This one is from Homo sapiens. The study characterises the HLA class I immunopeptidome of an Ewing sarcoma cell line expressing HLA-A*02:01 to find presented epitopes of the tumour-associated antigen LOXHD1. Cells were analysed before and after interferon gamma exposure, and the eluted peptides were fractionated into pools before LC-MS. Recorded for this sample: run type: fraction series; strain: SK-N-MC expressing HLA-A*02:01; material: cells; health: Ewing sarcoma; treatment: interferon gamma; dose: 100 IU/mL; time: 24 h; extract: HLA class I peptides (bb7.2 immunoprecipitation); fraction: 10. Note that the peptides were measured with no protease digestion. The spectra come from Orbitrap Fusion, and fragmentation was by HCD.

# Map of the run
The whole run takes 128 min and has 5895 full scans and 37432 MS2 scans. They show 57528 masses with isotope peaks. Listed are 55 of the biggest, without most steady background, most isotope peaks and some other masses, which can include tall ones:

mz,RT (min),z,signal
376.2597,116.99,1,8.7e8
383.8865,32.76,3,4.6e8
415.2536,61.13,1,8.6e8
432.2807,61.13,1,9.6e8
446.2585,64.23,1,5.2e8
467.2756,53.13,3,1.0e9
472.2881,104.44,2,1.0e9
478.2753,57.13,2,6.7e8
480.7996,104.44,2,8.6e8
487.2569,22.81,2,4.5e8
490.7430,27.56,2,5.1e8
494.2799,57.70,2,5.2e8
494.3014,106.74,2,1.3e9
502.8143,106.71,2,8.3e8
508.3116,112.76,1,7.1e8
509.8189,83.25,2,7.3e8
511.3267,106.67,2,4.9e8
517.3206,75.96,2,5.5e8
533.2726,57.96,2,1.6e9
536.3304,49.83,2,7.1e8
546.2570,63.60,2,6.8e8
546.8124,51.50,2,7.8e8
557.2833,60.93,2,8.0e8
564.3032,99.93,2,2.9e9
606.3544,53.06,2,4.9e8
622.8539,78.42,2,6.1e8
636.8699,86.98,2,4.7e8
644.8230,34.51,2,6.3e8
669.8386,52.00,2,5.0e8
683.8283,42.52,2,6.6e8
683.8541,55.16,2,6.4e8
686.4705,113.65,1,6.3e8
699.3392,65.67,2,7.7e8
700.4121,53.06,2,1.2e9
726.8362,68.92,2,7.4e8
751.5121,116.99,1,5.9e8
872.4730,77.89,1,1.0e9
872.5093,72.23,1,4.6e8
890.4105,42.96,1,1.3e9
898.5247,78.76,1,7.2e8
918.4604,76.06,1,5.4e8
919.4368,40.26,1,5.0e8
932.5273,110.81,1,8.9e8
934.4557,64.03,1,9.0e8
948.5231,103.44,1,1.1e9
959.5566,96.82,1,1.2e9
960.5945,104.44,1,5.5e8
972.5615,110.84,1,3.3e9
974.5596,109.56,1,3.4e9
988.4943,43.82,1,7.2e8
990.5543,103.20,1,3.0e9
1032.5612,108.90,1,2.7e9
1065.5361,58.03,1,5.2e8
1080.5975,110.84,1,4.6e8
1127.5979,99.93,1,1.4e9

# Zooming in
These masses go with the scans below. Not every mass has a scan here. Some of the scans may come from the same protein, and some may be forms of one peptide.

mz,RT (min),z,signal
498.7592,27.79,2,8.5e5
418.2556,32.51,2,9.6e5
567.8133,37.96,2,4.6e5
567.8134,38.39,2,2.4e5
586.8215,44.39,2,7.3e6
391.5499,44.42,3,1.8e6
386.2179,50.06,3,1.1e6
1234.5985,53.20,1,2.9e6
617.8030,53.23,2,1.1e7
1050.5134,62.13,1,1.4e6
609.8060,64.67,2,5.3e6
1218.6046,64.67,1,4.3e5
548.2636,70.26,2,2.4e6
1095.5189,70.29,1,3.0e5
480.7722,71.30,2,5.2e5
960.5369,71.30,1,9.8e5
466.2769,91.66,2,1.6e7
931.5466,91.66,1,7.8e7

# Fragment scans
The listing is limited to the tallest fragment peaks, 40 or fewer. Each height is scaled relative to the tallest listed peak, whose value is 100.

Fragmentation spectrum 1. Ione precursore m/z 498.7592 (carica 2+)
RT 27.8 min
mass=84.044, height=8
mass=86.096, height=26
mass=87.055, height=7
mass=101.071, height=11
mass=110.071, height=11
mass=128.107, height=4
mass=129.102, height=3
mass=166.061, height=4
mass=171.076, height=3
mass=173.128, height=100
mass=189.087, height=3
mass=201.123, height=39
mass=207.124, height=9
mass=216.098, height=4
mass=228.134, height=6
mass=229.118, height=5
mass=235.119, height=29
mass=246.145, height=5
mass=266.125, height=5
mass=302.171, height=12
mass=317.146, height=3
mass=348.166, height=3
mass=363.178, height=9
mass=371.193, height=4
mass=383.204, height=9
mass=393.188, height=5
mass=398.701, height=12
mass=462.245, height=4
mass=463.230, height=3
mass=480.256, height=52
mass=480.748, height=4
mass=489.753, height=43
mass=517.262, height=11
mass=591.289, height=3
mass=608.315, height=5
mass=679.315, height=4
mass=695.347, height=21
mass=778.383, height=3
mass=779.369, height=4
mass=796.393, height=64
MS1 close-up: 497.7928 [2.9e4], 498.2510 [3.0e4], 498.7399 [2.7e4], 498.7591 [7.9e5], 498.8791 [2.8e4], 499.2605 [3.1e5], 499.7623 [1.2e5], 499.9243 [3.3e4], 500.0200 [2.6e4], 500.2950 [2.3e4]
Peak assignments: a2 at 173.128, y7 at 796.393, y4 at 480.256, precursor-H2O²⁺ at 489.753, b2 at 201.123, internal PH at 235.119, L/I immonium at 86.096, y6 at 695.347, y7²⁺ at 398.701, b3 at 302.171, Q immonium at 101.071, b5 at 517.262, H immonium at 110.071, internal QPH at 363.178, y3 at 383.204, internal PH-CO at 207.124, Q-NH3 immonium at 84.044, y2-H2O at 228.134, y2-NH3 at 229.118, y2 at 246.145, y5 at 608.315, internal HQ at 266.125, y7-NH3 at 779.369, internal SQ at 216.098, y4-H2O at 462.245, b4-H2O at 371.193, y4-NH3 at 463.230, internal TSQ at 317.146, internal TS at 189.087, y5-NH3 at 591.289, y7-H2O at 778.383, internal TS-H2O at 171.076
Peptide call: SLTSQPHQV
Match confidence: 99%

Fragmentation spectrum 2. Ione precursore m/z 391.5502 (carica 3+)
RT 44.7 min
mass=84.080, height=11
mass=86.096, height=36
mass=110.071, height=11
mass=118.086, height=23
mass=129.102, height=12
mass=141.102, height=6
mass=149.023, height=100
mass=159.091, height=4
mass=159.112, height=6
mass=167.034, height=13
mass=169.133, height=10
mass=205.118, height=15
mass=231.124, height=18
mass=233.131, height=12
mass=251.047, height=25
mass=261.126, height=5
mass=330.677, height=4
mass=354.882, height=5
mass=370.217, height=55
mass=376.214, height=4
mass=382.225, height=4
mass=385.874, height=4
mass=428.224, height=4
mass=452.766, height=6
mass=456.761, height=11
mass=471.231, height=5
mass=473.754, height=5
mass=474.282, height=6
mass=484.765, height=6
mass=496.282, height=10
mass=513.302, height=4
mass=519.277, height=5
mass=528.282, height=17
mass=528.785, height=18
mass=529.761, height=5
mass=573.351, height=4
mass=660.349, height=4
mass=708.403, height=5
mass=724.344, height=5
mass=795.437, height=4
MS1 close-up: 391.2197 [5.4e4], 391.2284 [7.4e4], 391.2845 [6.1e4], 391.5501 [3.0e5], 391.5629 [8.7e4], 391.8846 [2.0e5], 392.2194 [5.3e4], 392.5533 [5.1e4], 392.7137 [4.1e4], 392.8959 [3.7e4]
Peak assignments: precursor-CH4SO³⁺ at 370.217, L/I immonium at 86.096, y1 at 118.086, b9²⁺ isotope at 528.785, b9²⁺ at 528.282, y2 at 205.118, a2 at 233.131, K-NH3 immonium at 84.080, y8²⁺ at 456.761, H immonium at 110.071, b8²⁺ at 484.765, b9-H2O²⁺ at 519.277, b6-H2O at 724.344, b2 at 261.126, b7²⁺ at 428.224, precursor-NH3³⁺ at 385.874, y9²⁺ at 513.302
Peptide call: M(+15.99)LSEKHLISV
Match confidence: 99%

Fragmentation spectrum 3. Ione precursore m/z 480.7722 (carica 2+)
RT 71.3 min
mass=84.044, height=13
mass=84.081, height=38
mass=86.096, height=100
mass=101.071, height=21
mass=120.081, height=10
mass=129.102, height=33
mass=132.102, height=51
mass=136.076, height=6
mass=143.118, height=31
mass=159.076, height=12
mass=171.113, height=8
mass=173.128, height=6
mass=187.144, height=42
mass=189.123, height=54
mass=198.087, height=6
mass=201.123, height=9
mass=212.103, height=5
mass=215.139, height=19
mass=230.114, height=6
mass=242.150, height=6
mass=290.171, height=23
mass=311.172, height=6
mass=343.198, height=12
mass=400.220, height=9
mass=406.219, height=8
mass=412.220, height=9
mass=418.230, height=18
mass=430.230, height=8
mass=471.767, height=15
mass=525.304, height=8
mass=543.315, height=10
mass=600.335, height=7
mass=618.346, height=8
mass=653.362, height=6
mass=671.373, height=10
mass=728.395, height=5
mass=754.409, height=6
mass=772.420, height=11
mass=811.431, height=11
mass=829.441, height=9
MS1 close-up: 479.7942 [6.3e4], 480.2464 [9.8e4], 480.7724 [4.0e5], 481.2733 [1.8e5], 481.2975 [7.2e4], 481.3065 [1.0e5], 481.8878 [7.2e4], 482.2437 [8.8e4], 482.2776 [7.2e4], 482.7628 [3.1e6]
Peak assignments: L/I immonium at 86.096, y2 at 189.123, y1 at 132.102, a2 at 187.144, y3 at 290.171, Q immonium at 101.071, b2 at 215.139, y5 at 418.230, precursor-H2O²⁺ at 471.767, Q-NH3 immonium at 84.044, b3 at 343.198, internal TG at 159.076, b8 at 772.420, b9-H2O at 811.431, b5 at 543.315, b7 at 671.373, y5-H2O at 400.220, b9 at 829.441, b4-H2O at 412.220, internal SL at 201.123, b5-H2O at 525.304, b4 at 430.230, y7 at 618.346, y2-H2O at 171.113, b6 at 600.335, b7-H2O at 653.362, b8-H2O at 754.409, internal GAT at 230.114, internal SL-CO at 173.128, internal LQ at 242.150, y8-H2O at 728.395, internal GAT-H2O at 212.103
Peptide call: TLQSLGATGL
Match confidence: 99%

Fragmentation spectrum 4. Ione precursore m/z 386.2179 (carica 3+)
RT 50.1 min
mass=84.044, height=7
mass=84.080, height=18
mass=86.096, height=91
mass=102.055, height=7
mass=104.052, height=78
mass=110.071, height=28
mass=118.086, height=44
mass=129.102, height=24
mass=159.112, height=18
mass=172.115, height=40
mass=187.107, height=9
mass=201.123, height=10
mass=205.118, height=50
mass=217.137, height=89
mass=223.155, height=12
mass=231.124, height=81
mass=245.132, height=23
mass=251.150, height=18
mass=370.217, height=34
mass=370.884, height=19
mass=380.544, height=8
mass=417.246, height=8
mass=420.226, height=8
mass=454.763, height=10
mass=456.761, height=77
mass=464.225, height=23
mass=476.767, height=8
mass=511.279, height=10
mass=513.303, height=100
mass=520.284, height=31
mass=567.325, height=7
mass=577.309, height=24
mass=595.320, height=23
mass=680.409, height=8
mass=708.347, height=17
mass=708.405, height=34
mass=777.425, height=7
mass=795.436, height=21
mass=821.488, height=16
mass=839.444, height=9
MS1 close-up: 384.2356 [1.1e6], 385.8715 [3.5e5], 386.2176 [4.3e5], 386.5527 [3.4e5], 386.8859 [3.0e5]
Against scan 2, this peptide measures about 16.00 Da lighter. The peaks in common include scan 2's y1, y2, y8²⁺ and y9²⁺. Shifted by that mass, divided by the ion's charge: that scan's b2 to 245.132, b7²⁺ to 420.226, b8²⁺ to 476.767, b9²⁺ to 520.284.
Peak assignments: y9²⁺ at 513.303, L/I immonium at 86.096, a2 at 217.137, M immonium at 104.052, y8²⁺ at 456.761, y2 at 205.118, y1 at 118.086, b9²⁺ at 520.284, H immonium at 110.071, b2 at 245.132, K-NH3 immonium at 84.080, internal HL at 251.150, b6-H2O at 708.347, internal HL-CO at 223.155, internal LS at 201.123, b9-H2O²⁺ at 511.279, y2-H2O at 187.107, b7 at 839.444, b8²⁺ at 476.767, b7²⁺ at 420.226, precursor-NH3³⁺ at 380.544, E immonium at 102.055, E-H2O immonium at 84.044
Peptide call: MLSEKHLISV
Match confidence: 99%

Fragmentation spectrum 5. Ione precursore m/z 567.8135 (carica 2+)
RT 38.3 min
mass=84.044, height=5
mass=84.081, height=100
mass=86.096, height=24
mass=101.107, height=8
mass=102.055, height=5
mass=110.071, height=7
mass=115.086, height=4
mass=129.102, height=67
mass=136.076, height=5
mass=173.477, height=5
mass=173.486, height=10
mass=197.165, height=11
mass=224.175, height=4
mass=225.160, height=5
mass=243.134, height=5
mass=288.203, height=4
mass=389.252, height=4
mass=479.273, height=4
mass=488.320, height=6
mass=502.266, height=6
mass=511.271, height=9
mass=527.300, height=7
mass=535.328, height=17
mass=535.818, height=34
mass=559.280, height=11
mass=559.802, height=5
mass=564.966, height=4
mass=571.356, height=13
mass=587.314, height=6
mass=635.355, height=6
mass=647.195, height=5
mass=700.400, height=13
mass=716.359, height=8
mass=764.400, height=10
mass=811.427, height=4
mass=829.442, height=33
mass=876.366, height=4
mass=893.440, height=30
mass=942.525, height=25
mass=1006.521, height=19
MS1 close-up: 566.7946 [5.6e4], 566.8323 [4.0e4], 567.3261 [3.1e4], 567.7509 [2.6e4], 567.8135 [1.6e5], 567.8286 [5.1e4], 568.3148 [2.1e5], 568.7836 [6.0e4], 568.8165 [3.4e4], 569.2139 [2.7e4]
Peak assignments: K-NH3 immonium at 84.081, precursor-CH4SO²⁺ at 535.818, y7-CH4SO at 829.442, y7 at 893.440, y8-CH4SO at 942.525, L/I immonium at 86.096, y8 at 1006.521, y5-CH4SO at 571.356, y6-CH4SO at 700.400, y6 at 764.400, a1 at 101.107, y5 at 635.355, y4 at 488.320, b8²⁺ at 502.266, E-H2O immonium at 84.044, E immonium at 102.055, b2-NH3 at 225.160, y2 at 288.203, y3 at 389.252, b2-H2O at 224.175
Peptide call: KLEEM(+15.99)VTRL
Match confidence: 99%

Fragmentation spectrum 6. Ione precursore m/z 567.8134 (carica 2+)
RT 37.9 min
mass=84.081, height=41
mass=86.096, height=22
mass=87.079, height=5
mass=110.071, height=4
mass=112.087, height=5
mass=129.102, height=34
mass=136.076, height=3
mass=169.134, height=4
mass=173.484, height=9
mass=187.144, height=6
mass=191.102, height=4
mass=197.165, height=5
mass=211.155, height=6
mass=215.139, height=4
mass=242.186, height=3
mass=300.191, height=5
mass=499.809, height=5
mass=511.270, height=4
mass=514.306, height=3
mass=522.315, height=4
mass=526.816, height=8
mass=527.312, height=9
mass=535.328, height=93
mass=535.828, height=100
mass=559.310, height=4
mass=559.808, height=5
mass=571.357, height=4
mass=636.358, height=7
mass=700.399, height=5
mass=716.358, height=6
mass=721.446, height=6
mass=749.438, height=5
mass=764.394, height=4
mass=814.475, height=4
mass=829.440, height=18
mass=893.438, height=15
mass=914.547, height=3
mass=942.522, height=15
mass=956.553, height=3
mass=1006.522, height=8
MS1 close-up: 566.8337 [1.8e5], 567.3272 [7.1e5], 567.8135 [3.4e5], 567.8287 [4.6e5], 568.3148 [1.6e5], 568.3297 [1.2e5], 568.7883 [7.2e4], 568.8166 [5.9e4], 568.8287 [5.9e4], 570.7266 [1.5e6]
The same precursor as scan 5 and at about the same time. Recurring here: that scan's y6, y7 and y8.
Peak assignments: K-NH3 immonium at 84.081, L/I immonium at 86.096, y7-CH4SO at 829.440, y8-CH4SO at 942.522, y7 at 893.438, y8 at 1006.522, y6-CH4SO at 700.399, R-NH3 immonium at 112.087, y5-CH4SO at 571.357, y6 at 764.394, precursor-NH3²⁺ at 559.310, b2 at 242.186
Peptide call: KLEEM(+15.99)VTRL
Match confidence: 90%

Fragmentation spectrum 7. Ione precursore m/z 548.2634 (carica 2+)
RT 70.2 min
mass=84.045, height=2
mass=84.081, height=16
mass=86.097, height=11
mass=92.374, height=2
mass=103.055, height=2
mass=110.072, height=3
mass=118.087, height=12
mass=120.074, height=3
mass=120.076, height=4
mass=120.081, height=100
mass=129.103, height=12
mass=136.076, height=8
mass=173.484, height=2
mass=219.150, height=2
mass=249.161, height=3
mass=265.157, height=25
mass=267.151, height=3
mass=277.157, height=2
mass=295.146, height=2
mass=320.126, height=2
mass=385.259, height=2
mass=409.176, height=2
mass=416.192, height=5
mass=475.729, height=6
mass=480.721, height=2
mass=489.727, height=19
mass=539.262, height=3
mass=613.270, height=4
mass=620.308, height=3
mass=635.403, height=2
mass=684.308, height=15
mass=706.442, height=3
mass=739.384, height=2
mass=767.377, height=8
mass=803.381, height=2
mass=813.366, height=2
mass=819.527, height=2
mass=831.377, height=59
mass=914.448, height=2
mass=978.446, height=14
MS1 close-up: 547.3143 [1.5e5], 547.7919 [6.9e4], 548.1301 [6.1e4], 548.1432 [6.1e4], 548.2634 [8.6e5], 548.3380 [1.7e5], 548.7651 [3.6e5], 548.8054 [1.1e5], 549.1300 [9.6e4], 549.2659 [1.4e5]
Peak assignments: F immonium at 120.081, b7 at 831.377, y2 at 265.157, b8²⁺ at 489.727, K-NH3 immonium at 84.081, b6 at 684.308, b8 at 978.446, y1 at 118.087, b7-CH4SO at 767.377, Y immonium at 136.076, b7²⁺ at 416.192, b5 at 613.270, b6-CH4SO at 620.308, internal FF-CO at 267.151, precursor-H2O²⁺ at 539.262, b7-H2O at 813.366, a7 at 803.381, internal FF at 295.146, b8-H2O²⁺ at 480.721, b8-CH4SO at 914.448, internal SSYA at 409.176
Peptide call: KM(+15.99)SSYAFFV
Match confidence: 99%

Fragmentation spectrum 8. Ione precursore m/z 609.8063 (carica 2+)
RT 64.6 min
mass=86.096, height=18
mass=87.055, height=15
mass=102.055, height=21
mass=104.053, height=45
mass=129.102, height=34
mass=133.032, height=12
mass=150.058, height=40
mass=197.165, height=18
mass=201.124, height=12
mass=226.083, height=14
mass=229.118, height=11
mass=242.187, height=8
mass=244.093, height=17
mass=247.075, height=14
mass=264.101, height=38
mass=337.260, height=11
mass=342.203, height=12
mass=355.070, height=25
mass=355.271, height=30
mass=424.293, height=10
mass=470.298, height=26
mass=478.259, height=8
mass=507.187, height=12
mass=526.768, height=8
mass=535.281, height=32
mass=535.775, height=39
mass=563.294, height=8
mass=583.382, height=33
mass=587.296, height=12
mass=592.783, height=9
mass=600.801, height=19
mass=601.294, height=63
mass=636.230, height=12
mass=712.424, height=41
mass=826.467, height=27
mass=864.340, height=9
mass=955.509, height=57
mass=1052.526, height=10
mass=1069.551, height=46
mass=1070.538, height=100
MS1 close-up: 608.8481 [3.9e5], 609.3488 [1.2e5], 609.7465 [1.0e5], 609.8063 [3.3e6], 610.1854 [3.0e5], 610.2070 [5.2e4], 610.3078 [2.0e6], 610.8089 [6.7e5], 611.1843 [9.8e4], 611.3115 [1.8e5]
Peak assignments: precursor-NH3²⁺ at 601.294, b8 at 955.509, b9 at 1069.551, M immonium at 104.053, b6 at 712.424, y1 at 150.058, y2 at 264.101, b5 at 583.382, b9²⁺ at 535.281, b3 at 355.271, b7 at 826.467, b4 at 470.298, E immonium at 102.055, precursor-H2O²⁺ at 600.801, L/I immonium at 86.096, internal EN at 244.093, N immonium at 87.055, internal EN-H2O at 226.083, y2-NH3 at 247.075, internal LLD at 342.203, y5 at 636.230, internal LD-CO at 201.124, y4 at 507.187, b3-H2O at 337.260, internal LD at 229.118, b9-NH3 at 1052.526, y7 at 864.340, b2 at 242.187, b8²⁺ at 478.259, b9-NH3²⁺ at 526.768
Peptide call: KLLDLENENM
Match confidence: 99%

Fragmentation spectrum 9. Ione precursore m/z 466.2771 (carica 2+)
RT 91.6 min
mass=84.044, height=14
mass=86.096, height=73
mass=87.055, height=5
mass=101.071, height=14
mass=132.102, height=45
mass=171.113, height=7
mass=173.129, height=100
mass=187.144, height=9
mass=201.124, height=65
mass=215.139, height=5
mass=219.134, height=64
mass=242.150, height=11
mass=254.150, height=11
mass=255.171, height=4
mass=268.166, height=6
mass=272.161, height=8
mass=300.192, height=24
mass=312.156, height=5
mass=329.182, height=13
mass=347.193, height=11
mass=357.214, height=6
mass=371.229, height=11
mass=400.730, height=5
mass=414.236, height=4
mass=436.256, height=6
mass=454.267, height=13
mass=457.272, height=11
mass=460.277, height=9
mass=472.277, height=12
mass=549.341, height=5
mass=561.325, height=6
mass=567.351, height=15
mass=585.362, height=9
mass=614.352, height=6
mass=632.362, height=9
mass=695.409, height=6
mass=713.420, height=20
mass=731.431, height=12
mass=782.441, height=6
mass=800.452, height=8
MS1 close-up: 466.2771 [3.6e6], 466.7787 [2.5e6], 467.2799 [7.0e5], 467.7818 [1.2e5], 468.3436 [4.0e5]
Peak assignments: a2 at 173.129, L/I immonium at 86.096, b2 at 201.124, y2 at 219.134, y1 at 132.102, b3 at 300.192, b7 at 713.420, b6-H2O at 567.351, Q-NH3 immonium at 84.044, Q immonium at 101.071, b5-H2O at 454.267, y3-H2O at 329.182, y7 at 731.431, b5 at 472.277, internal VAT-H2O at 254.150, precursor-H2O²⁺ at 457.272, internal LQ at 242.150, b4 at 371.229, y3 at 347.193, b6 at 585.362, y6 at 632.362, y4 at 460.277, internal TL-CO at 187.144, b8 at 800.452, internal VAT at 272.161, internal VA at 171.113, b7-H2O at 695.409, y5 at 561.325, b8-H2O at 782.441, y6-H2O at 614.352, internal TL at 215.139, internal ATLQ at 414.236
Peptide call: SLVATLQSL
Match confidence: 99%

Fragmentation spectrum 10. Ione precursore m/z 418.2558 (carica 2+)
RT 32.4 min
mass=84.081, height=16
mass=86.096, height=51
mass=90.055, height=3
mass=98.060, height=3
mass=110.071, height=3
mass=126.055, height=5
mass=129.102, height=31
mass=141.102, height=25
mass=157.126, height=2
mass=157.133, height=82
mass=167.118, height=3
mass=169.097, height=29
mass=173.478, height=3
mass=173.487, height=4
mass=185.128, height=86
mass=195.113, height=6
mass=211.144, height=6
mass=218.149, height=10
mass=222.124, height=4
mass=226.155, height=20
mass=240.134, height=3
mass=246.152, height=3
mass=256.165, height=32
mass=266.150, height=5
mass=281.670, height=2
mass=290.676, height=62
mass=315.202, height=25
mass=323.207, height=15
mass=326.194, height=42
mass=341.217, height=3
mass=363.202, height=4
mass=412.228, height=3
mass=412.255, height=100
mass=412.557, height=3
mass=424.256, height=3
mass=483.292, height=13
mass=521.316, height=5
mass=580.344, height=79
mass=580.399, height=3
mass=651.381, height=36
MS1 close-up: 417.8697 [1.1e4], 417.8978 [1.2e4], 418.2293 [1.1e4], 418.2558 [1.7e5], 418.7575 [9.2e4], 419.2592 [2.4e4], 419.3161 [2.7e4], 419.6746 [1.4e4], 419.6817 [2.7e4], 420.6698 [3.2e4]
Peak assignments: y4 at 412.255, b2 at 185.128, a2 at 157.133, y6 at 580.344, L/I immonium at 86.096, y7 at 651.381, b3 at 256.165, internal AP at 169.097, y3 at 315.202, internal AP-CO at 141.102, y5 at 483.292, internal PAP at 266.150, b2-H2O at 167.118, internal APA at 240.134, b5 at 424.256
Peptide call: ALAPAPSLP-(-0.98)
Match confidence: 99%

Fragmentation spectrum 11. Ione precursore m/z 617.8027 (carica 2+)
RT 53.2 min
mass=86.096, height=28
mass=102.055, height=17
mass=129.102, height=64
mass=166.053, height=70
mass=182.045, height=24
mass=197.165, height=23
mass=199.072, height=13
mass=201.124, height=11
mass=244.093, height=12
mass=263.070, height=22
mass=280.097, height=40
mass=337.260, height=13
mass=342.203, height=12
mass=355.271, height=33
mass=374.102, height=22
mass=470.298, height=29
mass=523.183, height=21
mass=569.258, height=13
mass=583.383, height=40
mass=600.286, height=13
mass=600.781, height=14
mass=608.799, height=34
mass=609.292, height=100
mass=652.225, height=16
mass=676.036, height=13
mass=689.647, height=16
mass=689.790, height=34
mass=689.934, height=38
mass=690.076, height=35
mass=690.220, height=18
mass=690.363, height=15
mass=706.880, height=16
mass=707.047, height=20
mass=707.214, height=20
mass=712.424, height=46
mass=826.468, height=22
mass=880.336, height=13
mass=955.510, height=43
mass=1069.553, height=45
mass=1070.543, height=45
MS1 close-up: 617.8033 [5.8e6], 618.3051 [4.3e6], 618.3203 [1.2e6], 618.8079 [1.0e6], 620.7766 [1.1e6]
Compared with scan 8, this peptide measures about 15.99 Da heavier. Recurring here: that scan's b3, b4, b5, b6, b7, b8 and b9. Moved by the same mass: scan 8's y1 to 166.053, y2 to 280.097, y4 to 523.183, y5 to 652.225, y7 to 880.336.
Peak assignments: precursor-NH3²⁺ at 609.292, y1 at 166.053, b6 at 712.424, b9 at 1069.553, b8 at 955.510, b5 at 583.383, y2 at 280.097, precursor-H2O²⁺ at 608.799, b3 at 355.271, b4 at 470.298, L/I immonium at 86.096, b7 at 826.468, y2-NH3 at 263.070, y4 at 523.183, E immonium at 102.055, y5 at 652.225, y7 at 880.336, b3-H2O at 337.260, internal LLD at 342.203, internal EN at 244.093
Peptide call: KLLDLENENM(+15.99)
Match confidence: 99%

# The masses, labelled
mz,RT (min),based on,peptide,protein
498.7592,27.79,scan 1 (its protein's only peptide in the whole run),SLTSQPHQV,LAMTOR1 (rests on one peptide)
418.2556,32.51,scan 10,ALAPAPSLP-(-0.98),MAP1A
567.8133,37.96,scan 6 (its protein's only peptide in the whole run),KLEEM(+15.99)VTRL,TSG101 (rests on one peptide)
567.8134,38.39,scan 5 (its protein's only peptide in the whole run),KLEEM(+15.99)VTRL,TSG101 (rests on one peptide)
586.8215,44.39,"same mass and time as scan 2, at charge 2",M(+15.99)LSEKHLISV,SHKBP1
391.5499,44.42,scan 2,M(+15.99)LSEKHLISV,SHKBP1
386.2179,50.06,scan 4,MLSEKHLISV,SHKBP1
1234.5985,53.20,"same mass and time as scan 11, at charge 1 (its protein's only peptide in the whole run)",KLLDLENENM(+15.99),FMNL3 (rests on one peptide)
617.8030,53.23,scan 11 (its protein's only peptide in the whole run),KLLDLENENM(+15.99),FMNL3 (rests on one peptide)
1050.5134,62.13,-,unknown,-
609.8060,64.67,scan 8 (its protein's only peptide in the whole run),KLLDLENENM,FMNL3 (rests on one peptide)
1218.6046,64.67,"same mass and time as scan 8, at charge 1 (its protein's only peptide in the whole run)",KLLDLENENM,FMNL3 (rests on one peptide)
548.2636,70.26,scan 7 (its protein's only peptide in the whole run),KM(+15.99)SSYAFFV,HMGB1 (or a close relative) (rests on one peptide)
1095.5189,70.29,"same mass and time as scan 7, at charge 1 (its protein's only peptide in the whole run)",KM(+15.99)SSYAFFV,HMGB1 (or a close relative) (rests on one peptide)
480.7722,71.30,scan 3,TLQSLGATGL,IFI27
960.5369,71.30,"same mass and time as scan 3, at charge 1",TLQSLGATGL,IFI27
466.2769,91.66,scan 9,SLVATLQSL,IFI27
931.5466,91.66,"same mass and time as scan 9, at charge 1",SLVATLQSL,IFI27

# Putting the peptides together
- Scans 3 and 9: 2 peptides of Interferon alpha-inducible protein 27, mitochondrial (IFI27, P40305). These scans cover residues 86-99 of its 122 residues.